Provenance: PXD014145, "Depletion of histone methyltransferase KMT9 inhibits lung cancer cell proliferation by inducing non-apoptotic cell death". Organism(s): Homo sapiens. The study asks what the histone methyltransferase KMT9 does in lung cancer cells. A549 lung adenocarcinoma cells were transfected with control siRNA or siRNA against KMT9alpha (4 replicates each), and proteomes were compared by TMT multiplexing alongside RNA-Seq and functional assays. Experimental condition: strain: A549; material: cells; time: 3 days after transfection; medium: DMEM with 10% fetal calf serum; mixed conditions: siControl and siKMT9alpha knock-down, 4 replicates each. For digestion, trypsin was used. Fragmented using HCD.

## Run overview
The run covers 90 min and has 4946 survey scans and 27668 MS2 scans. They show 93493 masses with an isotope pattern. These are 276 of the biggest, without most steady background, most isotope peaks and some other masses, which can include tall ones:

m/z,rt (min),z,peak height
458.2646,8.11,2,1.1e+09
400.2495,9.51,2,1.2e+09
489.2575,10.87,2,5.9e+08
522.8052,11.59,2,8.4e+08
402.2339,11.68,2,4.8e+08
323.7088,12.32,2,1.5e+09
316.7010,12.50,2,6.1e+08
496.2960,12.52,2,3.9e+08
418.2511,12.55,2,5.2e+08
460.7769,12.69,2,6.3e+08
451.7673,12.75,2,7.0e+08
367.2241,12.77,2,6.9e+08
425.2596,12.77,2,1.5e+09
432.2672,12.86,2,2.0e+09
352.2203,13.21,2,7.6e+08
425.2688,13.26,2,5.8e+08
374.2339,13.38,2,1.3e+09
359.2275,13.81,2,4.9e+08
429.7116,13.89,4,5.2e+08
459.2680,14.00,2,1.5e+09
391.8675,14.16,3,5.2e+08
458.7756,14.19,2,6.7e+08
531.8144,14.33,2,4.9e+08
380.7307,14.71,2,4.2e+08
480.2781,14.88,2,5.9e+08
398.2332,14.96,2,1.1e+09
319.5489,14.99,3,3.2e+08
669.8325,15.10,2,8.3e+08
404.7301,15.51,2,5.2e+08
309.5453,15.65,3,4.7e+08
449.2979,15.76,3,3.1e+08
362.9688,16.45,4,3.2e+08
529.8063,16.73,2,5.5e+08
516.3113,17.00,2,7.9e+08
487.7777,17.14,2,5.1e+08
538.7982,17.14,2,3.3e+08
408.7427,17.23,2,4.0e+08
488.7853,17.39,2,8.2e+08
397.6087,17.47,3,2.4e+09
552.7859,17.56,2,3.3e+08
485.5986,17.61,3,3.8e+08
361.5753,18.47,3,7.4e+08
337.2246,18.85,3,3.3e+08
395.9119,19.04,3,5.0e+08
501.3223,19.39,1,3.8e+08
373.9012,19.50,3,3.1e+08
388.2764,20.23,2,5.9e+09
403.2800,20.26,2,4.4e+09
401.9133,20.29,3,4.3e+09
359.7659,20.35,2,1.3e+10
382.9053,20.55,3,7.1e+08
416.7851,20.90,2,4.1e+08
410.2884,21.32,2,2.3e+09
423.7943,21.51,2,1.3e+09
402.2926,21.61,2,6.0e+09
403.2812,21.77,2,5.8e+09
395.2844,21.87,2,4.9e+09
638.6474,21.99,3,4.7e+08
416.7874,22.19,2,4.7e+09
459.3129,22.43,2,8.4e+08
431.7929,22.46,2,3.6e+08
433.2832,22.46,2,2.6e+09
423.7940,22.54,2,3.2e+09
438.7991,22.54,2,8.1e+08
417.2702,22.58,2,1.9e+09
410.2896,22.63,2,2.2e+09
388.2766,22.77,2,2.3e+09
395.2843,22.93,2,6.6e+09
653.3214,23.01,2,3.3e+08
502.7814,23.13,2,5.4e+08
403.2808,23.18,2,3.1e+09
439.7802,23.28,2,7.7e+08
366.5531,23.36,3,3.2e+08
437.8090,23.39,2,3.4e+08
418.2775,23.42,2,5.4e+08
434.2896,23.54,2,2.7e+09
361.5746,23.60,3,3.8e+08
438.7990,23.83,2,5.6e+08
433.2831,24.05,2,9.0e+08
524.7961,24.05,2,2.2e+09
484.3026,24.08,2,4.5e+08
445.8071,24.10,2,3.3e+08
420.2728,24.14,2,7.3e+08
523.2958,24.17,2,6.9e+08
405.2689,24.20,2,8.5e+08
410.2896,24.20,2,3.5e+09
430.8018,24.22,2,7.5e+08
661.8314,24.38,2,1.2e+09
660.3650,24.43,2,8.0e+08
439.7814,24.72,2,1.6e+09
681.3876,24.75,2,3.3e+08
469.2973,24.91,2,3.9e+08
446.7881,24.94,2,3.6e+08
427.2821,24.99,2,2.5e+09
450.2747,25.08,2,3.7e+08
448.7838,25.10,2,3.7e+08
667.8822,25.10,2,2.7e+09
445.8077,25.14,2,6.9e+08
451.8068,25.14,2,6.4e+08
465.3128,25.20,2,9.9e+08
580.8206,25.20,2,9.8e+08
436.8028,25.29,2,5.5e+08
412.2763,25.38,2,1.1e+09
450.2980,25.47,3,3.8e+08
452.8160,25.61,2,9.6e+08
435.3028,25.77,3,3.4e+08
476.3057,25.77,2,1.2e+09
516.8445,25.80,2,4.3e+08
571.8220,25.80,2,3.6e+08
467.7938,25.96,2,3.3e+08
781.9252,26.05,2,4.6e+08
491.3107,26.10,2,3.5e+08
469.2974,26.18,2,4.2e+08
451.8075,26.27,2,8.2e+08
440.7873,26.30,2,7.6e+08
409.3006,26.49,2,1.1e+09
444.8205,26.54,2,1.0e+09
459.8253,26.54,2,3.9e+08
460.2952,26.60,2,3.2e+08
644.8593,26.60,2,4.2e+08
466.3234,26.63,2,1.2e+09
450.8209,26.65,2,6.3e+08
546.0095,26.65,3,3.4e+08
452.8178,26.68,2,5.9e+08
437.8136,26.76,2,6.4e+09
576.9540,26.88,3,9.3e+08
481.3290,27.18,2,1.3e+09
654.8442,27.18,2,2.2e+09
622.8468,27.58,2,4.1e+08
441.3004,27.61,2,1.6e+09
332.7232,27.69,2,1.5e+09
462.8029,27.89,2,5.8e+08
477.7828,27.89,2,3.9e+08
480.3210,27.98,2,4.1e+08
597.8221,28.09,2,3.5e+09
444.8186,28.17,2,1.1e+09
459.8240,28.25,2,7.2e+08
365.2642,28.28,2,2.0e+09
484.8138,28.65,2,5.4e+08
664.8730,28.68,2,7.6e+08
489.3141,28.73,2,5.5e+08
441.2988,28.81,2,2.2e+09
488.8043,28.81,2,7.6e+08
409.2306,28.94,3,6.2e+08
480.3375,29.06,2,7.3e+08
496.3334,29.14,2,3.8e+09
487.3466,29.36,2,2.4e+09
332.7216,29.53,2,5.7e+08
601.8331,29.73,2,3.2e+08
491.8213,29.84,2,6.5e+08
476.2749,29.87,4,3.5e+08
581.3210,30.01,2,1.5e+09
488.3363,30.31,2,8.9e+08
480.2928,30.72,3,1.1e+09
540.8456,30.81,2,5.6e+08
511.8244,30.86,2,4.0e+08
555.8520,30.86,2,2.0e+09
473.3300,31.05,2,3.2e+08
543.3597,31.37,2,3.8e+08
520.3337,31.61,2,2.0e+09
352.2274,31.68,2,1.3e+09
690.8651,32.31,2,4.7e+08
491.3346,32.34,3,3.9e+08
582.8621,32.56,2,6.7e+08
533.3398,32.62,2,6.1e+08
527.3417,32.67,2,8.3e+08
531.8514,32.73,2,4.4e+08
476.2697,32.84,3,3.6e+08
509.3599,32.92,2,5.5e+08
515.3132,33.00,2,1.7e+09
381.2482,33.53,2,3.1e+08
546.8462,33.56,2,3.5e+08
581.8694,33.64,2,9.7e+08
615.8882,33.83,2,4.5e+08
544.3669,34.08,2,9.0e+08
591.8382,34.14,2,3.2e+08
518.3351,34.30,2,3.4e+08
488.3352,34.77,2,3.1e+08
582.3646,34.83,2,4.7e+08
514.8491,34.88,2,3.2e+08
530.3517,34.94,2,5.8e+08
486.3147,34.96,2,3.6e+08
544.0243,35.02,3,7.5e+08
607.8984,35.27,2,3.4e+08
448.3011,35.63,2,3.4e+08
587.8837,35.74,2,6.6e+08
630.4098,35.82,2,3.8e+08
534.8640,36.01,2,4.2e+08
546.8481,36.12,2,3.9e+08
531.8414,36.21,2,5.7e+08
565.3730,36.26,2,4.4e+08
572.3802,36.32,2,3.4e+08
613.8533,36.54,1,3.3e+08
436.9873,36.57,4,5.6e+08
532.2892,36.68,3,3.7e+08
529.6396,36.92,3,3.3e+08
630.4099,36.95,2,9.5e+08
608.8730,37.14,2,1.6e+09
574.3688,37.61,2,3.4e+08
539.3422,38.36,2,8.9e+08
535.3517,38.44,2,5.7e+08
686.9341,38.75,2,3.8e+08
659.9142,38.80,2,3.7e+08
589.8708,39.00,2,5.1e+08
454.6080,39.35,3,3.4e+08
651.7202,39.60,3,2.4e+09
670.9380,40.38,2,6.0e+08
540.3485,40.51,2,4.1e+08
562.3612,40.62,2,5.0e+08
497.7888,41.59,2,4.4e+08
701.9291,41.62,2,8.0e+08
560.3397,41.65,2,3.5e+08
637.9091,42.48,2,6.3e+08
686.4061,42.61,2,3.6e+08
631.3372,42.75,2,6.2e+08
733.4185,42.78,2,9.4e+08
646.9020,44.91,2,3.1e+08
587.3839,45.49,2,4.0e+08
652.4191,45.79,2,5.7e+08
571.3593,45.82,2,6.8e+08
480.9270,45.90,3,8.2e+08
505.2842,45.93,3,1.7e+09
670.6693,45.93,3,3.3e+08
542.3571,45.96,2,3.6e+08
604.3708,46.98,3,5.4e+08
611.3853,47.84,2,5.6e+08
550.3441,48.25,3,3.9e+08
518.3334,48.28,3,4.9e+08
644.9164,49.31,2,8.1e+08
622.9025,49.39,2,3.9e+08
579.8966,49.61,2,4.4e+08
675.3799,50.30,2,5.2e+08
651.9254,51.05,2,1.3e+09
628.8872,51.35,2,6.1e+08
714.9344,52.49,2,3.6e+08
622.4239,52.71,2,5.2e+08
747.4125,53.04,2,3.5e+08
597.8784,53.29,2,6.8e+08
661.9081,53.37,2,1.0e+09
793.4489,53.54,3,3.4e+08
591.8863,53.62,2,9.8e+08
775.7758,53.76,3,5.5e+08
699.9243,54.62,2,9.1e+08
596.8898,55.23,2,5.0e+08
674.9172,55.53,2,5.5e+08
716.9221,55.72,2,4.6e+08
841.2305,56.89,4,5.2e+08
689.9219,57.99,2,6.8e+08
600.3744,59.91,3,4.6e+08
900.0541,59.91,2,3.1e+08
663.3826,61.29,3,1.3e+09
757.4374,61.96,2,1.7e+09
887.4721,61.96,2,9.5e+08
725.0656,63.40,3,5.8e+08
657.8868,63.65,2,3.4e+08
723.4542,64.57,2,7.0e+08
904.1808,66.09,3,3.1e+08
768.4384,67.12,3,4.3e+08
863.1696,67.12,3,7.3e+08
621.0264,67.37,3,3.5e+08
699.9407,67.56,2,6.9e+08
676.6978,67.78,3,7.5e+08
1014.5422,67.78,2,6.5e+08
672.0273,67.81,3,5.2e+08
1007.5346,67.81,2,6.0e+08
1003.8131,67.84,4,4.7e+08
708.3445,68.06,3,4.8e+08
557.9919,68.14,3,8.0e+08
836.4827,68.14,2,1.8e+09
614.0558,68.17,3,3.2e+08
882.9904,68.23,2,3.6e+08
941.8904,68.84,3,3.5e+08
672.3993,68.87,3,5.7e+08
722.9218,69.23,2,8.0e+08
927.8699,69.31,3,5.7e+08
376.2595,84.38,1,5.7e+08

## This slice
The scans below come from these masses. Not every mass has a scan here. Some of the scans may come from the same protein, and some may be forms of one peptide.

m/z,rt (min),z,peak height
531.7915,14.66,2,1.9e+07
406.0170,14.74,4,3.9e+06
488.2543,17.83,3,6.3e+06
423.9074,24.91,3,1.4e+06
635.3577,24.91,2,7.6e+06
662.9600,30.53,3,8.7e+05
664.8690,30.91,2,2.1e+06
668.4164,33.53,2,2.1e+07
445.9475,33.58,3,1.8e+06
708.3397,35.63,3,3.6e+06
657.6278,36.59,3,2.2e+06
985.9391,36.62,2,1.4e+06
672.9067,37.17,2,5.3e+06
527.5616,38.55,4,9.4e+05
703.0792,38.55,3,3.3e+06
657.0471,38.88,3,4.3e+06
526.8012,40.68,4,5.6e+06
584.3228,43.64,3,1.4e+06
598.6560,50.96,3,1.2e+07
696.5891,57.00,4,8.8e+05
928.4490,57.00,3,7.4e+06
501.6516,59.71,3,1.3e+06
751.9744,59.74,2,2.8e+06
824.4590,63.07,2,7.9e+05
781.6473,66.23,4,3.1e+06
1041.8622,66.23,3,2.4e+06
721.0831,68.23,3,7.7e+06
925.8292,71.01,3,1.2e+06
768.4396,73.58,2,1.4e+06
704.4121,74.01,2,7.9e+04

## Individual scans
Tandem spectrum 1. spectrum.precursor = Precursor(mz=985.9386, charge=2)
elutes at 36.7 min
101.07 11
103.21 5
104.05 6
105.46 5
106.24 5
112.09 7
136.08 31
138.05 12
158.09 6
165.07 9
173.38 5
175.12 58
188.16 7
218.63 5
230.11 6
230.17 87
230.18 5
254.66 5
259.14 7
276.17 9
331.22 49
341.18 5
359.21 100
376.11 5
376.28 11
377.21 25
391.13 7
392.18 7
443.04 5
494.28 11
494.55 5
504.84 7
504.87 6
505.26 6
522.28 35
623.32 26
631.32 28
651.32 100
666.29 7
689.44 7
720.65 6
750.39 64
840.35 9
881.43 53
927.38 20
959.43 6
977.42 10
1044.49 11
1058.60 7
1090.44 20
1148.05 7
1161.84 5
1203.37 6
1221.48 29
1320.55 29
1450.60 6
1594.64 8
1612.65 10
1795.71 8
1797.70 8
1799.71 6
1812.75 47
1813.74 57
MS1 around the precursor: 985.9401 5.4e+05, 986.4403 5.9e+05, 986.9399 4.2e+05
Fragment ions:
y1: 175.12
y2: 276.17
y3: 377.21
y5: 666.29
y7: 840.35
y8: 927.38
y9: 1090.44
y10: 1221.48
y11: 1320.55
y13: 1612.65
b1: 359.21
b2: 522.28
b3: 651.32
b4: 750.39
b5: 881.43
b6: 1044.49
b11: 1594.64
y1-NH3: 158.09
y2-NH3: 259.14
a1: 331.22
a2: 494.28
a3: 623.32
precursor-NH3(2+): 977.42
internal-C[Carbamidomethyl]ET: 391.13
internal-YEV: 392.18
M immonium: 104.05
R-NH3 immonium: 112.09
Y immonium: 136.08
tag ion: 230.17
Top candidate: [TMT6plex]-EYEVMYSSSC[Carbamidomethyl]ETTR (0.99)
Protein: La-related protein 4 (LARP4, Q71RC2)

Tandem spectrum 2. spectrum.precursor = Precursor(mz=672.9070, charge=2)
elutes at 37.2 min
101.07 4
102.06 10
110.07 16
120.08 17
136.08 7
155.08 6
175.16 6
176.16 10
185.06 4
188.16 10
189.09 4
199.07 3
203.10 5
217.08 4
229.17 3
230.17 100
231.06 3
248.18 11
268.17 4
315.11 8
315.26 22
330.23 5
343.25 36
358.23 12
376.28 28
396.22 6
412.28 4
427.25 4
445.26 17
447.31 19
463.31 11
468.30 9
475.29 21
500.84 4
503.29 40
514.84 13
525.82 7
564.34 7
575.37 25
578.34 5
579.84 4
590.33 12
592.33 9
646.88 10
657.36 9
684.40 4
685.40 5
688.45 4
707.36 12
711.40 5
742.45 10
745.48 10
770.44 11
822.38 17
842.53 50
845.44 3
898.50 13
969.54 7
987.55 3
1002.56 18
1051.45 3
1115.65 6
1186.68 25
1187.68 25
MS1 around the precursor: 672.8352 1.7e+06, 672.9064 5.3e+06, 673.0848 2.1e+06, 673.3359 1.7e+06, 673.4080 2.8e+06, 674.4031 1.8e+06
Fragment ions:
y1: 376.28
y2: 447.31
y3: 575.37
y4: 688.45
y5: 745.48
y6: 842.53
y7: 1002.56
b1: 343.25
b2: 503.29
b4: 657.36
b5: 770.44
b6: 898.50
b7: 969.54
a1: 315.26
a2: 475.29
a5: 742.45
internal-PGI: 268.17
internal-C[Carbamidomethyl]PG: 315.11
internal-PGIQ: 396.22
Q immonium: 101.07
tag ion: 230.17
Top candidate: [TMT6plex]-LC[Carbamidomethyl]PGIQAK[TMT6plex] (0.99)
Protein: Lysophosphatidylserine lipase ABHD12 (ABHD12, Q8N2K0)

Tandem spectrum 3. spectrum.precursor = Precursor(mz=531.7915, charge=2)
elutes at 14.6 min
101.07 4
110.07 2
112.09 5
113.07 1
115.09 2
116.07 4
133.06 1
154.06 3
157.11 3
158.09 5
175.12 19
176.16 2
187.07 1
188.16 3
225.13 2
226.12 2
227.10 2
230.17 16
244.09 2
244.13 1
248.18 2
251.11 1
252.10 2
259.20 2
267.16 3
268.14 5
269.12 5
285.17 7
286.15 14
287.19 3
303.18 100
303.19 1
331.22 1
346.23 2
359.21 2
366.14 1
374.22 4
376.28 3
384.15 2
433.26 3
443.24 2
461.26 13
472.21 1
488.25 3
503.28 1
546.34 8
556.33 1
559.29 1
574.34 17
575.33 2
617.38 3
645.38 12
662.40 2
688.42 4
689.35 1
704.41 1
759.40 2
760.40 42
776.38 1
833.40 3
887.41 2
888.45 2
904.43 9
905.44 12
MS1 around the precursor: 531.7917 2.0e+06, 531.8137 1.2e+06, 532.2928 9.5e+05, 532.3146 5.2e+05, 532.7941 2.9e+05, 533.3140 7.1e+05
Fragment ions:
y1: 175.12
y2: 303.18
y6: 689.35
y7: 776.38
b1: 287.19
b2: 374.22
b3: 461.26
b4: 574.34
b5: 645.38
b6: 760.40
y1-H2O: 157.11
y1-NH3: 158.09
y2-H2O: 285.17
y2-NH3: 286.15
y4-NH3: 472.21
b3-H2O: 443.24
b4-H2O: 556.33
a1: 259.20
a2: 346.23
a3: 433.26
a4: 546.34
a5: 617.38
internal-AD: 187.07
internal-DQ: 244.09
Q immonium: 101.07
R-NH3 immonium: 112.09
tag ion: 230.17
Top candidate: [TMT6plex]-GSSLADQR (0.99)
Protein: Target of Myb1 membrane trafficking protein (TOM1, O60784)

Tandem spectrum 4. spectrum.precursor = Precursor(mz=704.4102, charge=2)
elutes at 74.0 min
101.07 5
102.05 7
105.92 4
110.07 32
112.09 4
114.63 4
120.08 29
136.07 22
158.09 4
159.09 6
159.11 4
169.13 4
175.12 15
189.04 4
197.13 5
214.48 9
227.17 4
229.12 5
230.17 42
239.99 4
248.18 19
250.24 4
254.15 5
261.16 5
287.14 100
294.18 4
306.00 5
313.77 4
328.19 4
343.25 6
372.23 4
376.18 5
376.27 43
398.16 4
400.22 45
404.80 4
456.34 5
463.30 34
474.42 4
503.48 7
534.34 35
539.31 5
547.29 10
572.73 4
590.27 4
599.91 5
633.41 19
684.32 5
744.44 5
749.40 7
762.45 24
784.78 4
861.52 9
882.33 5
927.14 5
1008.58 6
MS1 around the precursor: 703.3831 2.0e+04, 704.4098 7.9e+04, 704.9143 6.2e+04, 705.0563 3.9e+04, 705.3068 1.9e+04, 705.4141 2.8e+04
Fragment ions:
y1: 376.27
y2: 463.30
y3: 534.34
y4: 633.41
y5: 762.45
y6: 861.52
y7: 1008.58
b2: 287.14
b3: 400.22
b4: 547.29
y5-H2O: 744.44
a3: 372.23
internal-LL: 227.17
internal-VE: 229.12
internal-LF: 261.16
internal-VEV: 328.19
internal-FVE: 376.18
E immonium: 102.05
F immonium: 120.08
tag ion: 230.17
Top candidate: [Acetyl]-MLLFVEVASK[TMT6plex] (0.99)
Protein: a variant or close relative of La-related protein 4 (LARP4, Q71RC2)

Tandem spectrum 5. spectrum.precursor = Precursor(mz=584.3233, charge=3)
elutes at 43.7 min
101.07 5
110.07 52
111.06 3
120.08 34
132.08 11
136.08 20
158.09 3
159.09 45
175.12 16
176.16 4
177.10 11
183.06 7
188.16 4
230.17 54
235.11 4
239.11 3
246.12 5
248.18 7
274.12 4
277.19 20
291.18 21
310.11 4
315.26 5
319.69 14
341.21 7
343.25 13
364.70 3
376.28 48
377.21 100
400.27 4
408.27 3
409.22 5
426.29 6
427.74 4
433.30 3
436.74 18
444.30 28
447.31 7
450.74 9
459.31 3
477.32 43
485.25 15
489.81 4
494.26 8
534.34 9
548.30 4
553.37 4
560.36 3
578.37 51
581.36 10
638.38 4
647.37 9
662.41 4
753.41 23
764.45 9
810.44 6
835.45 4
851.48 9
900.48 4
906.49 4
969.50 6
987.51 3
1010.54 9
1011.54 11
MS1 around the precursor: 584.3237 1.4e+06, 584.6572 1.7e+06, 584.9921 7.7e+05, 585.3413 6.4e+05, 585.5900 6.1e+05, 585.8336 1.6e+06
Fragment ions:
y1: 376.28
y2: 477.32
y3: 578.37
y4: 764.45
y5: 851.48
b1: 343.25
b2: 444.30
b3: 581.36
b3(2+): 291.18
b4: 638.38
b4(2+): 319.69
b5: 753.41
b5(2+): 377.21
b6: 900.48
b6(2+): 450.74
b7: 987.51
b7(2+): 494.26
y2-H2O: 459.31
y3-H2O: 560.36
b2-H2O: 426.29
b7-H2O: 969.50
b7-H2O(2+): 485.25
a1: 315.26
a3: 553.37
internal-FS: 235.11
internal-TH: 239.11
internal-SW-CO: 246.12
internal-SW: 274.12
internal-HGD: 310.11
H immonium: 110.07
F immonium: 120.08
W immonium: 159.09
tag ion: 230.17
Top candidate: [TMT6plex]-LTHGDFSWTTK[TMT6plex] (0.99)
Protein: Phospholipase D2 (PLD2, O14939)

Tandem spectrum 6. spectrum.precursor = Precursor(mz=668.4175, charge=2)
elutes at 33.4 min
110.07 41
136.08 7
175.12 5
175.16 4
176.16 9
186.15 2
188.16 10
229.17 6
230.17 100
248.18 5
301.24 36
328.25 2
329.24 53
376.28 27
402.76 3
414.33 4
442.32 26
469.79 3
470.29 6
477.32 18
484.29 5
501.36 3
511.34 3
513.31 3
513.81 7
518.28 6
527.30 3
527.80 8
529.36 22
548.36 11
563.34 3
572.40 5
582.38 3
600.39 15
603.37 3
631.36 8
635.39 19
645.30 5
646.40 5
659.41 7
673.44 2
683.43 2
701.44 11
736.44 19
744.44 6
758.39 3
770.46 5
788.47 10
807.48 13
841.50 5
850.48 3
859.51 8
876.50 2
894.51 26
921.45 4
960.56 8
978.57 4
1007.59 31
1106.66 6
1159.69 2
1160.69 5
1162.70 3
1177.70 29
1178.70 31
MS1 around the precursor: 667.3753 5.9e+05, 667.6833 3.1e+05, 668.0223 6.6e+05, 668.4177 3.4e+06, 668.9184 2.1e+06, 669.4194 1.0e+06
Fragment ions:
y1: 376.28
y2: 477.32
y3: 548.36
y4: 635.39
y5: 736.44
y6: 807.48
y7: 894.51
y8: 1007.59
b1: 329.24
b2: 442.32
b3: 529.36
b4: 600.39
b5: 701.44
b6: 788.47
b7: 859.51
b8: 960.56
y7-H2O: 876.50
b3-H2O: 511.34
b4-H2O: 582.38
b5-H2O: 683.43
b6-H2O: 770.46
b7-H2O: 841.50
a1: 301.24
a2: 414.33
a3: 501.36
a4: 572.40
a5: 673.44
precursor-H2O(2+): 659.41
tag ion: 230.17
Top candidate: [TMT6plex]-VLSATSATK[TMT6plex] (0.99)
Protein: Exosome complex component 10 (EXOSC10, Q01780)

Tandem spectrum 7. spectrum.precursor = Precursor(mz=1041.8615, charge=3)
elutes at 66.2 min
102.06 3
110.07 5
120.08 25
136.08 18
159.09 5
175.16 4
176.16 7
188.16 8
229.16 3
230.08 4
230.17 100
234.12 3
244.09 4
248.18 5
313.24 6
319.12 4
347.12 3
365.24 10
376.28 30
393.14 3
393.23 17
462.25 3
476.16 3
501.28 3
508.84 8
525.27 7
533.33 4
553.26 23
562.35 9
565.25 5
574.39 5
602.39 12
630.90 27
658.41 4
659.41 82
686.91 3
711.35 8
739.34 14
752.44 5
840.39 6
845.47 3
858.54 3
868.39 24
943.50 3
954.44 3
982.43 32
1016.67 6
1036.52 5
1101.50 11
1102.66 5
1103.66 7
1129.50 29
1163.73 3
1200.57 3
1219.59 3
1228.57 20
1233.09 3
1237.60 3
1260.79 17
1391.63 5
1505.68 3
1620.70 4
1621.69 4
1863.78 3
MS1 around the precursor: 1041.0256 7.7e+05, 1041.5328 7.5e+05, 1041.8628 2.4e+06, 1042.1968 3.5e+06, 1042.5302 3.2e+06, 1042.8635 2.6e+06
Fragment ions:
y1: 376.28
y2: 562.35
y3: 659.41
y4: 1016.67
y4(2+): 508.84
y5: 1163.73
y6: 1260.79
y6(2+): 630.90
y8(2+): 752.44
b1: 393.23
b2: 553.26
b3: 739.34
b4: 868.39
b5: 982.43
b6: 1129.50
b7: 1228.57
b8: 1391.63
b9: 1505.68
b10: 1620.70
b12: 1863.78
b15(2+): 1233.09
a1: 365.24
a2: 525.27
a3: 711.35
a4: 840.39
a5: 954.44
a6: 1101.50
a7: 1200.57
internal-ND: 230.08
internal-EN: 244.09
internal-C[Carbamidomethyl]W-CO: 319.12
internal-C[Carbamidomethyl]W: 347.12
internal-YND: 393.14
internal-C[Carbamidomethyl]WE: 476.16
internal-PFK[TMT6plex]: 602.39
E immonium: 102.06
F immonium: 120.08
Y immonium: 136.08
W immonium: 159.09
tag ion: 230.17
Top candidate: [TMT6plex]-YC[Carbamidomethyl]WENFVYNDNEPFK[TMT6plex]PWK[TMT6plex] (0.99)
Protein: DNA dC->dU-editing enzyme APOBEC-3C (APOBEC3C, Q9NRW3)

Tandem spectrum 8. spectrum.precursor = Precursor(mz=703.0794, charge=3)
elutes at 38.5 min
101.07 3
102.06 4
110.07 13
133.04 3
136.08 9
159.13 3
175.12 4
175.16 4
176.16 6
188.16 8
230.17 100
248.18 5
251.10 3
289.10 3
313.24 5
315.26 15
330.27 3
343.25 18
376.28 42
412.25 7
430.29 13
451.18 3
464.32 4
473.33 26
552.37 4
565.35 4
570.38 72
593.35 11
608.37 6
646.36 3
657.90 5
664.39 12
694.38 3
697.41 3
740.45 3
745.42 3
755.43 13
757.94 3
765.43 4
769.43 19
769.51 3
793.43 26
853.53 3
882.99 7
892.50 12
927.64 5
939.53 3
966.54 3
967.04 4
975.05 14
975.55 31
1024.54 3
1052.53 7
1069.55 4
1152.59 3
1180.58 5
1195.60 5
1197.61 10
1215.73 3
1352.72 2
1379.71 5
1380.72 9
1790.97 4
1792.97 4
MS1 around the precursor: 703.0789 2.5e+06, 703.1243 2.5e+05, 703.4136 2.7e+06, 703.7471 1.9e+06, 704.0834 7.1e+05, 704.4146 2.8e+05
Fragment ions:
y1: 376.28
y2: 473.33
y3: 570.38
y4: 927.64
y4(2+): 464.32
y6: 1215.73
y6(2+): 608.37
y7(2+): 657.90
y9(2+): 757.94
y11(2+): 882.99
b1: 343.25
b2: 430.29
b3: 593.35
b4: 664.39
b5: 793.43
b6: 892.50
b7: 1052.53
b8: 1180.58
b9(2+): 769.43
y3-H2O: 552.37
a1: 315.26
a3: 565.35
a5: 765.43
a7: 1024.54
a8: 1152.59
precursor-NH3(3+): 697.41
internal-SY: 251.10
internal-C[Carbamidomethyl]Q: 289.10
internal-SYAE: 451.18
internal-C[Carbamidomethyl]QK[TMT6plex]: 646.36
internal-VC[Carbamidomethyl]QK[TMT6plex]: 745.42
Q immonium: 101.07
E immonium: 102.06
C(cam) immonium: 133.04
Y immonium: 136.08
tag ion: 230.17
Top candidate: [TMT6plex]-LSYAEVC[Carbamidomethyl]QK[TMT6plex]PPK[TMT6plex] (0.99)
Protein: La-related protein 4 (LARP4, Q71RC2)

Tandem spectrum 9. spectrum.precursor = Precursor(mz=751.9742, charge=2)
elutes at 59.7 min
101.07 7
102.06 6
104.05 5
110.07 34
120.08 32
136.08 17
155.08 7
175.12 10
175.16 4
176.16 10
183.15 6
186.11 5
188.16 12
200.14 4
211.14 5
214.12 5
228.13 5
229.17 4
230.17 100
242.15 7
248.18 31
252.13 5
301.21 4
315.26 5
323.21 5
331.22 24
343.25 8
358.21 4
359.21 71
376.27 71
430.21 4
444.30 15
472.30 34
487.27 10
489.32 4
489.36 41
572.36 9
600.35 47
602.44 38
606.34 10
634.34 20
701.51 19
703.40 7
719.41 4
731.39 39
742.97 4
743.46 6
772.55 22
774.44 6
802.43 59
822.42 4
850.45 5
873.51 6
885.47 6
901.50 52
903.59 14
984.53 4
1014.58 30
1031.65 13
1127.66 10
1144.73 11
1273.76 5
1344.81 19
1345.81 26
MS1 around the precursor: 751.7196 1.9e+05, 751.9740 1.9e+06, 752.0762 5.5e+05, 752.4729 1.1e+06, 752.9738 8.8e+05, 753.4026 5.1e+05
Fragment ions:
y1: 376.27
y2: 489.36
y3: 602.44
y4: 701.51
y5: 772.55
y6: 903.59
y7: 1031.65
y8: 1144.73
b1: 359.21
b2: 472.30
b3: 600.35
b4: 731.39
b5: 802.43
b6: 901.50
b7: 1014.58
b8: 1127.66
a1: 331.22
a2: 444.30
a3: 572.36
a4: 703.40
a5: 774.44
a6: 873.51
precursor-H2O(2+): 742.97
precursor-NH3(2+): 743.46
internal-IQ: 242.15
internal-QMAV: 430.21
Q immonium: 101.07
E immonium: 102.06
M immonium: 104.05
tag ion: 230.17
Top candidate: [TMT6plex]-EIQMAVLLK[TMT6plex] (0.99)
Protein: Proteasome assembly chaperone 2 (PSMG2, Q969U7)

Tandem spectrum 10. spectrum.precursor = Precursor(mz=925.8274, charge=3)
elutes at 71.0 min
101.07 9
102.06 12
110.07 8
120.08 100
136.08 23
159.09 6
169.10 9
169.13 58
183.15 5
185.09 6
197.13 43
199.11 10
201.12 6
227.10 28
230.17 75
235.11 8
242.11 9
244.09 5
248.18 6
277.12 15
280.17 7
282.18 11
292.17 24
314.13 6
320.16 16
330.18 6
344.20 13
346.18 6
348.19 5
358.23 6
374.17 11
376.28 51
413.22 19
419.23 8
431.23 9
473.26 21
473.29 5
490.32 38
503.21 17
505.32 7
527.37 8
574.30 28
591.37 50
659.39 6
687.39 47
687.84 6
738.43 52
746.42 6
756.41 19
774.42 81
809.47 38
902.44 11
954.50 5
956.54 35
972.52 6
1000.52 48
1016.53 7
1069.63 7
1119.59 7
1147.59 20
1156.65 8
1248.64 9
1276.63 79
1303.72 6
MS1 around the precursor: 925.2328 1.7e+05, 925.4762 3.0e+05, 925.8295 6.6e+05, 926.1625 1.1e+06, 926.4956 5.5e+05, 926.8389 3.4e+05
Fragment ions:
y1: 376.28
y2: 490.32
y3: 591.37
y4: 738.43
y5: 809.47
y6: 956.54
y7: 1069.63
y8: 1156.65
y9: 1303.72
b1: 358.23
b2: 473.26
b3: 574.30
b4: 687.39
b5: 774.42
b7: 1000.52
b8: 1147.59
b9: 1276.63
y2-NH3: 473.29
b5-H2O: 756.41
a4: 659.39
a5: 746.42
a7: 972.52
a8: 1119.59
a9: 1248.64
internal-PV-CO: 169.13
internal-SP: 185.09
internal-PV: 197.13
internal-PE-CO: 199.11
internal-IS: 201.12
internal-PE: 227.10
internal-FS: 235.11
internal-EF: 277.12
internal-SPE: 314.13
internal-AFT: 320.16
internal-FSL-H2O: 330.18
internal-PVF: 344.20
internal-FSL: 348.19
internal-PEF: 374.17
internal-SLFA: 419.23
internal-PVFS: 431.23
internal-PEFE: 503.21
Q immonium: 101.07
E immonium: 102.06
F immonium: 120.08
tag ion: 230.17
Top candidate: [TMT6plex]-QDTISPEFEPVFSLFAFTNK[TMT6plex] (0.99)
Protein: Elongator complex protein 2 (ELP2, Q6IA86)

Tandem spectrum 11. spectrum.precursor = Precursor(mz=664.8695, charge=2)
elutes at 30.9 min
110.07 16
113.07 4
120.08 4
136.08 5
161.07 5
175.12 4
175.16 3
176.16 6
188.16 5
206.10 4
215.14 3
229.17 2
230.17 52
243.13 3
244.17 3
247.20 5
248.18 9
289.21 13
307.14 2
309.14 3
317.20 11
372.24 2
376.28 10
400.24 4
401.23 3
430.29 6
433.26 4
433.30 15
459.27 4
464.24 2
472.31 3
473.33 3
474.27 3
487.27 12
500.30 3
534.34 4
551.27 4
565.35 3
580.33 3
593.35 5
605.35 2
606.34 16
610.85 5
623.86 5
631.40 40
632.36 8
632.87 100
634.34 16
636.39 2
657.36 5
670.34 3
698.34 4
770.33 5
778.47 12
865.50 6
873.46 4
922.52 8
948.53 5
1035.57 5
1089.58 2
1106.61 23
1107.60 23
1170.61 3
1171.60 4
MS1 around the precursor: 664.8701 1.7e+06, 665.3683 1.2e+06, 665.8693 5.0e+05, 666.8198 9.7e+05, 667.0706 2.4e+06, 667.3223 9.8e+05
Fragment ions:
y1: 376.28
y2: 433.30
y3: 534.34
y4: 631.40
y5: 778.47
y6: 865.50
b1: 317.20
b2: 464.24
b3: 551.27
b4: 698.34
y7-CH4SO: 948.53
b2-CH4SO: 400.24
b3-CH4SO: 487.27
b4-CH4SO: 634.34
a1: 289.21
a4: 670.34
precursor-CH4SO(2+): 632.87
F immonium: 120.08
tag ion: 230.17
Top candidate: [TMT6plex]-SM[Oxidation]SFPTGK[TMT6plex] (0.99)
Protein: Exosome complex component 10 (EXOSC10, Q01780)

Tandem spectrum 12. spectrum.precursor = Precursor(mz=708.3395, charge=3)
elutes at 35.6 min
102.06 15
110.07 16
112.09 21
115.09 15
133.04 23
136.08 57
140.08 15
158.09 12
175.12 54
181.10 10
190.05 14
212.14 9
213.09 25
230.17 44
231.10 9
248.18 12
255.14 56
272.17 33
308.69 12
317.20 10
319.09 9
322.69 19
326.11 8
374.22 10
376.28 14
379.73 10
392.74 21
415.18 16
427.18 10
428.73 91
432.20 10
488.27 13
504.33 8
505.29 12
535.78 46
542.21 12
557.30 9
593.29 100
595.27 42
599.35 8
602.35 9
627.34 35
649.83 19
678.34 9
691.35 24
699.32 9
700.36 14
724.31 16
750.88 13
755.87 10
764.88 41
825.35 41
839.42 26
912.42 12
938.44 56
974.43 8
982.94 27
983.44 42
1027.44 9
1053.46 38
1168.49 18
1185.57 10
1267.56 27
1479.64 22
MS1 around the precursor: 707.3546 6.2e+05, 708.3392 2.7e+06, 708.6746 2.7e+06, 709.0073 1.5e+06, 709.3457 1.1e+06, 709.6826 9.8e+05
Fragment ions:
y1: 175.12
y2: 272.17
y3: 432.20
y4: 595.27
y5: 724.31
y6: 825.35
y7: 938.44
y8: 1053.46
y9: 1168.49
y10: 1267.56
y12: 1479.64
b1: 317.20
b2: 374.22
b3: 488.27
b4(2+): 322.69
b6(2+): 428.73
b8(2+): 535.78
b9: 1185.57
b9(2+): 593.29
b10(2+): 649.83
b11(2+): 700.36
b12(2+): 764.88
y1-NH3: 158.09
y2-NH3: 255.14
y3-NH3: 415.18
b4-NH3: 627.34
b6-NH3: 839.42
b11-H2O(2+): 691.35
b12-H2O(2+): 755.87
internal-PD: 213.09
internal-TE: 231.10
internal-PDVD: 427.18
internal-PDVDD: 542.21
E immonium: 102.06
R-NH3 immonium: 112.09
C(cam) immonium: 133.04
Y immonium: 136.08
tag ion: 230.17
Top candidate: [TMT6plex]-SGNRPDVDDITEYC[Carbamidomethyl]PR (0.99)
Protein: Receptor-interacting serine/threonine-protein kinase 1 (RIPK1, Q13546)

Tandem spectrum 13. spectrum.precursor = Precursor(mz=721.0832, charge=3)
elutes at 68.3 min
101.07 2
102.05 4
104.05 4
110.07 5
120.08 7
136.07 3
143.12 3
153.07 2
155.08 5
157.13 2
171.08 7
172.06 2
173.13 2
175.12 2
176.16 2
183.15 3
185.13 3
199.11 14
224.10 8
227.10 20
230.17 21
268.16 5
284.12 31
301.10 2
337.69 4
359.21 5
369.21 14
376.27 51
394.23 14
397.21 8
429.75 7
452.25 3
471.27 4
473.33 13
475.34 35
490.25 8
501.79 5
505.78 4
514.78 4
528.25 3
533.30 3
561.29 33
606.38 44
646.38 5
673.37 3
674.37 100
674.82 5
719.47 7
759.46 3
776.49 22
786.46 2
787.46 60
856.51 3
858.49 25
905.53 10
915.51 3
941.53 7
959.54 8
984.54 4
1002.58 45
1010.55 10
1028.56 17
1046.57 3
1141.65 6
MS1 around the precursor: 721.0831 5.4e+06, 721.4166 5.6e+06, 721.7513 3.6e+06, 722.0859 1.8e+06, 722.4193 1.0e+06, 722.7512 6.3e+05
Fragment ions:
y1: 376.27
y2: 475.34
y3: 606.38
y4: 719.47
y5: 776.49
y6: 905.53
y7: 1002.58
y7(2+): 501.79
b1: 359.21
b2: 490.25
b3: 561.29
b4: 674.37
b5: 787.46
b6: 858.49
b7: 959.54
b8: 1046.57
y5-NH3: 759.46
b7-H2O: 941.53
b8-H2O: 1028.56
b9-H2O: 1141.65
a3: 533.30
a4: 646.38
internal-AL-CO: 157.13
internal-AL: 185.13
internal-PE-CO: 199.11
internal-PE: 227.10
internal-PEG: 284.12
internal-LPEG: 397.21
internal-PEGIM: 528.25
E immonium: 102.05
M immonium: 104.05
tag ion: 230.17
Top candidate: [TMT6plex]-EMALLATSLPEGIMVK[TMT6plex] (0.99)
Protein: (E3-independent) E2 ubiquitin-conjugating enzyme (UBE2O, Q9C0C9)

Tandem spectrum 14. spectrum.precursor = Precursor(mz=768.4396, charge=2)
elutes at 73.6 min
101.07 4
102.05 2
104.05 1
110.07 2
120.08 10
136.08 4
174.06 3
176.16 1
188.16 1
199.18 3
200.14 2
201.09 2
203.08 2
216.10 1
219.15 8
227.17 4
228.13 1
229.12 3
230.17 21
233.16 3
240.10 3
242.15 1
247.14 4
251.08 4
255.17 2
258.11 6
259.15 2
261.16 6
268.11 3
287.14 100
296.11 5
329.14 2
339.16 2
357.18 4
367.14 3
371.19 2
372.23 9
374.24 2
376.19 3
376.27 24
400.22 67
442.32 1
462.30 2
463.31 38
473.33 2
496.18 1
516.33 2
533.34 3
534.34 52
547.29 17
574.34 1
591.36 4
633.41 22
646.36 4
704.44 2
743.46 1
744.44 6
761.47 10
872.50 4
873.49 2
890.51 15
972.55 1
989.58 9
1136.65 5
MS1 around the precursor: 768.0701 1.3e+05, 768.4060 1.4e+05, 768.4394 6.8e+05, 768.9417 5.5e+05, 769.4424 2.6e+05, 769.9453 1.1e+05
Fragment ions:
y1: 376.27
y2: 463.31
y3: 534.34
y4: 633.41
y5: 761.47
y6: 890.51
y7: 989.58
y8: 1136.65
b1: 174.06
b2: 287.14
b3: 400.22
b4: 547.29
b5: 646.36
y3-H2O: 516.33
y5-H2O: 743.46
y5-NH3: 744.44
y6-H2O: 872.50
y6-NH3: 873.49
y7-NH3: 972.55
a2: 259.15
a3: 372.23
internal-LL-CO: 199.18
internal-QV-CO: 200.14
internal-FV-CO: 219.15
internal-LL: 227.17
internal-QV: 228.13
internal-VE: 229.12
internal-LF-CO: 233.16
internal-EQ-H2O: 240.10
internal-FV: 247.14
internal-EQ: 258.11
internal-LF: 261.16
internal-VEQ-H2O: 339.16
internal-VEQ: 357.18
internal-LLF: 374.24
internal-FVE: 376.19
Q immonium: 101.07
E immonium: 102.05
M immonium: 104.05
F immonium: 120.08
tag ion: 230.17
Top candidate: [Acetyl]-MLLFVEQVASK[TMT6plex] (0.99)
Protein: La-related protein 4 (LARP4, Q71RC2)

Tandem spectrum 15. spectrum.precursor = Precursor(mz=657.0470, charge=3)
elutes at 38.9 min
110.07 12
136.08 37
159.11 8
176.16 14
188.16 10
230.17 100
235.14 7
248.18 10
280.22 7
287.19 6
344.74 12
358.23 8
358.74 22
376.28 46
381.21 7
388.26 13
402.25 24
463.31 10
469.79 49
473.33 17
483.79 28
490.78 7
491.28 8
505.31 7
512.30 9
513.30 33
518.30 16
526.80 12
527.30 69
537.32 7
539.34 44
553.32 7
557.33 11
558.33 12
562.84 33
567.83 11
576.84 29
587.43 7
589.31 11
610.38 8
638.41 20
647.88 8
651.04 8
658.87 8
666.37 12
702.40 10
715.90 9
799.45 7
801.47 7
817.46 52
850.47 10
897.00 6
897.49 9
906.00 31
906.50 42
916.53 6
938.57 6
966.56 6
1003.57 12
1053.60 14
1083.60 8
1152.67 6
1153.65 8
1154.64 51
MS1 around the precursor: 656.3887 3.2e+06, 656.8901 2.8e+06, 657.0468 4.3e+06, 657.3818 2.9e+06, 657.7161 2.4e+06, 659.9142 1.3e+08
Fragment ions: no ion series assigned
Top candidate: none found

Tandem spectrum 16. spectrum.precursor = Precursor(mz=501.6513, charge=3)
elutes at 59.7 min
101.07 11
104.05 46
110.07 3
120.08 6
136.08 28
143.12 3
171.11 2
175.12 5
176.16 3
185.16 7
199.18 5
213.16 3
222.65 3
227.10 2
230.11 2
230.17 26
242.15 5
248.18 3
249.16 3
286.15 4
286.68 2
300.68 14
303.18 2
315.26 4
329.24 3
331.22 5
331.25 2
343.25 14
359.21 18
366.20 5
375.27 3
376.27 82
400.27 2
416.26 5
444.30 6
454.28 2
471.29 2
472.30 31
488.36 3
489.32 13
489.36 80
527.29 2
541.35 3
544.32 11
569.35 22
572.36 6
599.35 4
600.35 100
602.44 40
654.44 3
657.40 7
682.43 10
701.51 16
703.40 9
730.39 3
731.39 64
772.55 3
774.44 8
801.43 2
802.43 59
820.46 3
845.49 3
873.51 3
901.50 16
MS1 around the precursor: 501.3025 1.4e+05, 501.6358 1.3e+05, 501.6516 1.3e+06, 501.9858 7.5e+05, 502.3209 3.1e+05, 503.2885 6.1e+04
The same neutral mass as scan 9, in a different charge state and at about the same time. Shared peaks include scan 9's b4, b5, b6, y1, y2, y3, y4 and y5.
Fragment ions:
y1: 376.27
y2: 489.36
y3: 602.44
y4: 701.51
y5: 772.55
b1: 359.21
b2: 472.30
b3: 600.35
b4: 731.39
b5: 802.43
b6: 901.50
b2-H2O: 454.28
a1: 331.22
a2: 444.30
a3: 572.36
a4: 703.40
a5: 774.44
a6: 873.51
internal-AV-CO: 143.12
internal-AV: 171.11
internal-VL-CO: 185.16
internal-VL: 213.16
internal-IQ: 242.15
Q immonium: 101.07
M immonium: 104.05
tag ion: 230.17
Top candidate: [TMT6plex]-EIQMAVLLK[TMT6plex] (0.99)
Protein: Proteasome assembly chaperone 2 (PSMG2, Q969U7)
Probable second peptide in the scan: [TMT6plex]-LPEIYIQLQR, 3+, precursor 501.30. Ions: y1 175.12, y2 303.18, y3 416.26, y4 544.32, b3 569.35, y5 657.40, b4 682.43, y6 820.46, b5 845.49

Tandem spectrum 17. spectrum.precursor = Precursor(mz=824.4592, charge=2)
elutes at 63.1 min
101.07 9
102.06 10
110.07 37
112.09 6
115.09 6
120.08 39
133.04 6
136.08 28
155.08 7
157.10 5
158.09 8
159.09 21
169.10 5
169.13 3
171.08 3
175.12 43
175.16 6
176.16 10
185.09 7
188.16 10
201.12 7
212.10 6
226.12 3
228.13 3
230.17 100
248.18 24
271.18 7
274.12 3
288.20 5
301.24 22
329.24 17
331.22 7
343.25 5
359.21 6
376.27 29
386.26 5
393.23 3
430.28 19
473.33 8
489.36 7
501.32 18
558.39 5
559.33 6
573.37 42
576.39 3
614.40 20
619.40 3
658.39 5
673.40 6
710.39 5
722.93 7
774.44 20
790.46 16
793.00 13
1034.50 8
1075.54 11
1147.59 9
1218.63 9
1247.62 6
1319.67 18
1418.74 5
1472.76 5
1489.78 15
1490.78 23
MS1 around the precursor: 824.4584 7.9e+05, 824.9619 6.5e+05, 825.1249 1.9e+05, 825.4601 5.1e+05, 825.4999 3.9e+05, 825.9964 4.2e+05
Fragment ions:
y1: 175.12
y2: 288.20
y5: 573.37
y8: 1034.50
y9: 1147.59
y10: 1218.63
y11: 1319.67
b1: 329.24
b2: 430.28
b3: 501.32
b4: 614.40
b5: 774.44
b7: 1075.54
b9: 1247.62
y1-NH3: 158.09
y2-NH3: 271.18
a1: 301.24
a3: 473.33
R-NH3 immonium: 112.09
C(cam) immonium: 133.04
W immonium: 159.09
tag ion: 230.17
Top candidate: [TMT6plex]-VTALC[Carbamidomethyl]WDTAILR (0.99)
Protein: BLOC-2 complex member HPS5 (HPS5, Q9UPZ3)

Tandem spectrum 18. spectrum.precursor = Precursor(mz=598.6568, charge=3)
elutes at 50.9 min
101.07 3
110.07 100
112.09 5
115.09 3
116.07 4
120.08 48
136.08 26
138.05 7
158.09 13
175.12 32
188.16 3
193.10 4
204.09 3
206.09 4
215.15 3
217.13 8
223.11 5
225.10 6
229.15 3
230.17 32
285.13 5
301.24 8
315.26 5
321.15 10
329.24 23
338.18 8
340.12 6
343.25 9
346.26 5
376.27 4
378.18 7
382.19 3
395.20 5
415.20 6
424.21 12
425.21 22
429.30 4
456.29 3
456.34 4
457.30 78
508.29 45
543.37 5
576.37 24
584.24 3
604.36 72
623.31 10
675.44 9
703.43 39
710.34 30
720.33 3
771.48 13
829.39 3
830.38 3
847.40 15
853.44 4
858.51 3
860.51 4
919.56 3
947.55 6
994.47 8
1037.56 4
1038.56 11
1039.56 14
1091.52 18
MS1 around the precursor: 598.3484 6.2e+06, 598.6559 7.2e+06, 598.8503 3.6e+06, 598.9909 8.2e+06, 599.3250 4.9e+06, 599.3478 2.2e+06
Fragment ions:
y1: 175.12
y2: 338.18
y3: 395.20
y4: 508.29
y5: 623.31
y6: 710.34
y7: 847.40
y7(2+): 424.21
y8: 994.47
y9: 1091.52
b1: 329.24
b2: 457.30
b3: 604.36
b4: 703.43
b6: 947.55
y1-NH3: 158.09
y2-NH3: 321.15
y3-NH3: 378.18
y7-H2O: 829.39
y7-NH3: 830.38
y7-H2O(2+): 415.20
a1: 301.24
a2: 429.30
a3: 576.37
a4: 675.44
a6: 919.56
internal-HS: 225.10
internal-FH: 285.13
internal-HSD: 340.12
internal-PFH: 382.19
internal-PFHSD: 584.24
Q immonium: 101.07
H immonium: 110.07
R-NH3 immonium: 112.09
F immonium: 120.08
Y immonium: 136.08
tag ion: 230.17
Top candidate: [TMT6plex]-VQFVPFHSDLGYR (0.99)
Protein: Lysophosphatidylserine lipase ABHD12 (ABHD12, Q8N2K0)

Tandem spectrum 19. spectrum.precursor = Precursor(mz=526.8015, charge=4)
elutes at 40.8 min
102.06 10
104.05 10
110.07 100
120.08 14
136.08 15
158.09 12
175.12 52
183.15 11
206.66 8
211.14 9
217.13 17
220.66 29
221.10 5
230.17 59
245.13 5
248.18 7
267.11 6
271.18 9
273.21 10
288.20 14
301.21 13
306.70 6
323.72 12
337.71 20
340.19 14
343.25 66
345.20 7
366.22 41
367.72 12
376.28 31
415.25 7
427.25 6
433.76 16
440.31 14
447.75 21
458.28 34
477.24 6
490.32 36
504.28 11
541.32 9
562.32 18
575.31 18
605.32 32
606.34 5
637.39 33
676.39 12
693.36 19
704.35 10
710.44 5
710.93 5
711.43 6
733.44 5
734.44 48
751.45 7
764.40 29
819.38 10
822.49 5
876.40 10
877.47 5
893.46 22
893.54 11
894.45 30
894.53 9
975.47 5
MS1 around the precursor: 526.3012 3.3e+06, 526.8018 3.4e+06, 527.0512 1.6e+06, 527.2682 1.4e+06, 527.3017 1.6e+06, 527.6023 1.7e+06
Fragment ions:
y1: 376.28
y2: 490.32
y3: 637.39
y4: 734.44
y4(2+): 367.72
b1: 343.25
b2: 440.31
b4(2+): 337.71
b5(2+): 366.22
b6(2+): 447.75
internal-PLE: 340.19
internal-PLEH: 477.24
E immonium: 102.06
H immonium: 110.07
F immonium: 120.08
Y immonium: 136.08
tag ion: 230.17
Top candidate: [TMT6plex]-LPPHGYPLEHPFNK[TMT6plex] (0.99)
Protein: Set1/Ash2 histone methyltransferase complex subunit ASH2 (ASH2L, Q9UBL3)

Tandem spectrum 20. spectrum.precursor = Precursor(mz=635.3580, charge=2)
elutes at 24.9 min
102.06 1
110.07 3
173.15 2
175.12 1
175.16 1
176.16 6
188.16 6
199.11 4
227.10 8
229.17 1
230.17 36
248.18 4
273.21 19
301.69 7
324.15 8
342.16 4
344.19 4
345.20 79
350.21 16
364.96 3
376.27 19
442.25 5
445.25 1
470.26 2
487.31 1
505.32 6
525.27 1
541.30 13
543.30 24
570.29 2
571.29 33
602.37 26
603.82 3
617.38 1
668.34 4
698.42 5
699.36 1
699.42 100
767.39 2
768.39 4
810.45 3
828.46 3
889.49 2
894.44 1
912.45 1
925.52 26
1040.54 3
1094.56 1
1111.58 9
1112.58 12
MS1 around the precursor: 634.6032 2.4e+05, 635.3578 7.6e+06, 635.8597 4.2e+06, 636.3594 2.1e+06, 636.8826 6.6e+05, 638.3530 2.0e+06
Fragment ions:
y1: 376.27
y2: 505.32
y3: 602.37
y4: 699.42
y4(2+): 350.21
y5: 828.46
y6: 925.52
b1: 345.20
b2: 442.25
b3: 571.29
b4: 668.34
b6: 894.44
y2-H2O: 487.31
y5-H2O: 810.45
a3: 543.30
internal-PE-CO: 199.11
internal-PE: 227.10
internal-PEP: 324.15
E immonium: 102.06
tag ion: 230.17
Top candidate: [TMT6plex]-DPEPPEK[TMT6plex] (0.99)
Protein: Exosome complex component 10 (EXOSC10, Q01780)

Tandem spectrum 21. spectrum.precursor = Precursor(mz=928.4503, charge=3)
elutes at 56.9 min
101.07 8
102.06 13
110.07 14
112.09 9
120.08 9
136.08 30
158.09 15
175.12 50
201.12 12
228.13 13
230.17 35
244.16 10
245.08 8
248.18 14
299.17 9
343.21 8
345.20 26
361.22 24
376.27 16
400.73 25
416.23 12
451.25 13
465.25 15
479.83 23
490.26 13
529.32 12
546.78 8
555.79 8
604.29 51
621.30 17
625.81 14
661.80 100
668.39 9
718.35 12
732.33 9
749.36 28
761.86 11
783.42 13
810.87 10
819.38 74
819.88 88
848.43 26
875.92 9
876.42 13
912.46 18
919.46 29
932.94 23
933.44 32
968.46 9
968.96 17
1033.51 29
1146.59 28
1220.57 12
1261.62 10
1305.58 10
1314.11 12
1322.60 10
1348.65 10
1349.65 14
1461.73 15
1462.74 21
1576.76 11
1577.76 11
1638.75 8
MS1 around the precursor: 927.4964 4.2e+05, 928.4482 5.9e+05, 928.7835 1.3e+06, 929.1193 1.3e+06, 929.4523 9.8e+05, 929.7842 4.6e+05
Fragment ions:
y1: 175.12
y3: 361.22
y4: 490.26
y5: 621.30
y6: 749.36
y7: 848.43
y8: 919.46
y9: 1033.51
y10: 1146.59
y11: 1261.62
y12: 1348.65
y13: 1461.73
y14: 1576.76
b1: 345.20
b2: 416.23
b3: 529.32
b4(2+): 343.21
b5(2+): 400.73
b6(2+): 465.25
b7(2+): 546.78
b8(2+): 604.29
b9: 1322.60
b9(2+): 661.80
b10(2+): 718.35
b11(2+): 761.86
b12(2+): 819.38
b13(2+): 875.92
b14(2+): 932.94
b15(2+): 968.46
y1-NH3: 158.09
y6-NH3: 732.33
b4-NH3: 668.39
b5-NH3: 783.42
b6-NH3: 912.46
b9-NH3: 1305.58
internal-LS: 201.12
internal-LN: 228.13
internal-DE: 245.08
internal-LNA: 299.17
Q immonium: 101.07
E immonium: 102.06
R-NH3 immonium: 112.09
Y immonium: 136.08
tag ion: 230.17
b12(2+) 13C: 819.88
b13(2+) 13C: 876.42
b14(2+) 13C: 933.44
b15(2+) 13C: 968.96
y12 13C: 1349.65
y13 13C: 1462.74
y14 13C: 1577.76
Top candidate: [TMT6plex]-DALRDEYDDLSDLNAVQMESVR (0.99)
Protein: Membrane-associated progesterone receptor component 2 (PGRMC2, O15173)

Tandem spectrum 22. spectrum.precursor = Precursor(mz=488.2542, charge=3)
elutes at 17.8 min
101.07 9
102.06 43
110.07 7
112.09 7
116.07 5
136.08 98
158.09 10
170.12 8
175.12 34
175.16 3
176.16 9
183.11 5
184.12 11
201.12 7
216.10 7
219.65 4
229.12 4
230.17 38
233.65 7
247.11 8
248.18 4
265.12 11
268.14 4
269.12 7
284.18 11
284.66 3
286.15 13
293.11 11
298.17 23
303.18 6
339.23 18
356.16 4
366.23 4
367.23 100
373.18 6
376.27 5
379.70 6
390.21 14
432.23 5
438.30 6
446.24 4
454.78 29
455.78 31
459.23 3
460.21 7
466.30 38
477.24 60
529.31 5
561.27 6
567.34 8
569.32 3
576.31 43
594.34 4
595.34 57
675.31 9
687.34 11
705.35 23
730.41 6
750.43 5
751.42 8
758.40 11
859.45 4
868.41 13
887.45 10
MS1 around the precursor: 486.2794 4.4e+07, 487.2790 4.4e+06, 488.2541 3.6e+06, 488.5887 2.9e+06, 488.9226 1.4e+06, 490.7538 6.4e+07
Fragment ions:
y1: 175.12
y2: 303.18
y3: 390.21
y4: 477.24
y5: 576.31
y6: 705.35
y7: 868.41
b1: 367.23
b1(2+): 184.12
b2: 466.30
b2(2+): 233.65
b3: 595.34
b3(2+): 298.17
b4: 758.40
b4(2+): 379.70
b5: 887.45
y1-NH3: 158.09
y2-NH3: 286.15
y3-NH3: 373.18
y4-H2O: 459.23
y4-NH3: 460.21
y6-H2O: 687.34
a1: 339.23
a2: 438.30
a3: 567.34
a4: 730.41
a5: 859.45
internal-VE-CO: 201.12
internal-SQ: 216.10
internal-VE: 229.12
internal-EY-CO: 265.12
internal-EY: 293.11
Q immonium: 101.07
E immonium: 102.06
H immonium: 110.07
R-NH3 immonium: 112.09
Y immonium: 136.08
tag ion: 230.17
Top candidate: [TMT6plex]-HVEYEVSSQR (0.99)
Protein: Sorting nexin-8 (SNX8, Q9Y5X2)

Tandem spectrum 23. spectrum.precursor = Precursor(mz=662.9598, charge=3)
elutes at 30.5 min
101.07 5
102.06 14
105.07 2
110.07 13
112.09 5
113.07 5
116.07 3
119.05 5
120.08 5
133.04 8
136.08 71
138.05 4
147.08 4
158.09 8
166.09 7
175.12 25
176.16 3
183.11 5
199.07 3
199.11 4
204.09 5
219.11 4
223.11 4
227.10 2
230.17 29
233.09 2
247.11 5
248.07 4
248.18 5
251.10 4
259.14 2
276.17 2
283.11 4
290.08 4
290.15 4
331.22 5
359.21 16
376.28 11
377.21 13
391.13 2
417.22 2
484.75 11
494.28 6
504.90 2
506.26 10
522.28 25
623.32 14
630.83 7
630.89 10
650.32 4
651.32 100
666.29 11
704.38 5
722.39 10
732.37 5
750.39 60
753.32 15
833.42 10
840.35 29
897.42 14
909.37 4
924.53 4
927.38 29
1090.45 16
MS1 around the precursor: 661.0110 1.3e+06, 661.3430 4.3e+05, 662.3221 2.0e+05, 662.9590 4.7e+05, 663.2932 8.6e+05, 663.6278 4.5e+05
Compared with scan 1, this peptide measures about 15.99 Da heavier. Recurring here: scan 1's b4, y1, y2, y3, y5, y7, y8 and y9. Shifted by that mass: that scan's b5 to 897.42.
Fragment ions:
y1: 175.12
y2: 276.17
y3: 377.21
y4: 506.26
y5: 666.29
y6: 753.32
y7: 840.35
y8: 927.38
y9: 1090.45
b1: 359.21
b2: 522.28
b3: 651.32
b4: 750.39
b5: 897.42
y1-NH3: 158.09
y2-NH3: 259.14
y8-H2O: 909.37
b4-H2O: 732.37
b5-CH4SO: 833.42
a1: 331.22
a2: 494.28
a3: 623.32
a4: 722.39
internal-YS-CO: 223.11
internal-YS-H2O: 233.09
internal-SC[Carbamidomethyl]: 248.07
internal-YS: 251.10
internal-C[Carbamidomethyl]E: 290.08
internal-C[Carbamidomethyl]ET: 391.13
E immonium: 102.06
R-NH3 immonium: 112.09
C(cam) immonium: 133.04
Y immonium: 136.08
tag ion: 230.17
Top candidate: [TMT6plex]-EYEVM[Oxidation]YSSSC[Carbamidomethyl]ETTR (0.99)
Protein: La-related protein 4 (LARP4, Q71RC2)

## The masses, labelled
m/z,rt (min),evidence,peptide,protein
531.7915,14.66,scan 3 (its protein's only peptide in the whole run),[TMT6plex]-GSSLADQR,TOM1 (rests on one peptide)
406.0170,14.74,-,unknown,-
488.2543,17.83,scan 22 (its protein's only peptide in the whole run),[TMT6plex]-HVEYEVSSQR,SNX8 (rests on one peptide)
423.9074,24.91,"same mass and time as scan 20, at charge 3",[TMT6plex]-DPEPPEK[TMT6plex],EXOSC10
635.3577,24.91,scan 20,[TMT6plex]-DPEPPEK[TMT6plex],EXOSC10
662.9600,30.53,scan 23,[TMT6plex]-EYEVM[Oxidation]YSSSC[Carbamidomethyl]ETTR,LARP4
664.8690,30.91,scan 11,[TMT6plex]-SM[Oxidation]SFPTGK[TMT6plex],EXOSC10
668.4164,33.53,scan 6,[TMT6plex]-VLSATSATK[TMT6plex],EXOSC10
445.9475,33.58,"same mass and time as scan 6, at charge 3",[TMT6plex]-VLSATSATK[TMT6plex],EXOSC10
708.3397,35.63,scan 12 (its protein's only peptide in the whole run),[TMT6plex]-SGNRPDVDDITEYC[Carbamidomethyl]PR,RIPK1 (rests on one peptide)
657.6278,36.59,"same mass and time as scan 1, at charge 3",[TMT6plex]-EYEVMYSSSC[Carbamidomethyl]ETTR,LARP4
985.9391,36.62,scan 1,[TMT6plex]-EYEVMYSSSC[Carbamidomethyl]ETTR,LARP4
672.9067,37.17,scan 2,[TMT6plex]-LC[Carbamidomethyl]PGIQAK[TMT6plex],ABHD12
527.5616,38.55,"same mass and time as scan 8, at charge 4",[TMT6plex]-LSYAEVC[Carbamidomethyl]QK[TMT6plex]PPK[TMT6plex],LARP4
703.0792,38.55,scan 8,[TMT6plex]-LSYAEVC[Carbamidomethyl]QK[TMT6plex]PPK[TMT6plex],LARP4
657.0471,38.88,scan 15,unknown,-
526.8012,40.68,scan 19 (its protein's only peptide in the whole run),[TMT6plex]-LPPHGYPLEHPFNK[TMT6plex],ASH2L (rests on one peptide)
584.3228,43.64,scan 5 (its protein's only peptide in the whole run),[TMT6plex]-LTHGDFSWTTK[TMT6plex],PLD2 (rests on one peptide)
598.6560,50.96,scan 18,[TMT6plex]-VQFVPFHSDLGYR,ABHD12
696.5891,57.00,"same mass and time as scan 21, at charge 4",[TMT6plex]-DALRDEYDDLSDLNAVQMESVR,PGRMC2
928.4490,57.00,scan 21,[TMT6plex]-DALRDEYDDLSDLNAVQMESVR,PGRMC2
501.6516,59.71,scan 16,[TMT6plex]-EIQMAVLLK[TMT6plex],PSMG2
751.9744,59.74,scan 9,[TMT6plex]-EIQMAVLLK[TMT6plex],PSMG2
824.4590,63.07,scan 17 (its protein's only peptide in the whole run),[TMT6plex]-VTALC[Carbamidomethyl]WDTAILR,HPS5 (rests on one peptide)
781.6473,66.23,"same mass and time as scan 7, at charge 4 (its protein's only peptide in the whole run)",[TMT6plex]-YC[Carbamidomethyl]WENFVYNDNEPFK[TMT6plex]PWK[TMT6plex],APOBEC3C (rests on one peptide)
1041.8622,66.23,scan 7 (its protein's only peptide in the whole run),[TMT6plex]-YC[Carbamidomethyl]WENFVYNDNEPFK[TMT6plex]PWK[TMT6plex],APOBEC3C (rests on one peptide)
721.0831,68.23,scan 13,[TMT6plex]-EMALLATSLPEGIMVK[TMT6plex],UBE2O
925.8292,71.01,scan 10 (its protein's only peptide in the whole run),[TMT6plex]-QDTISPEFEPVFSLFAFTNK[TMT6plex],ELP2 (rests on one peptide)
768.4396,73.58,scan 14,[Acetyl]-MLLFVEQVASK[TMT6plex],LARP4
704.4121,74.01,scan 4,[Acetyl]-MLLFVEVASK[TMT6plex],a variant or close relative of LARP4

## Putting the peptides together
- Scans 1, 4, 8, 14 and 23: 4 peptides of La-related protein 4 (LARP4, Q71RC2) or of its close relatives.
- Scans 2 and 18: 2 peptides of Lysophosphatidylserine lipase ABHD12 (ABHD12, Q8N2K0). These scans cover residues 92-99 and 359-371 of its 398 residues.
- Scans 6, 11 and 20: 3 peptides of Exosome complex component 10 (EXOSC10, Q01780). These scans cover residues 11-19, 807-813 and 866-873 of its 885 residues.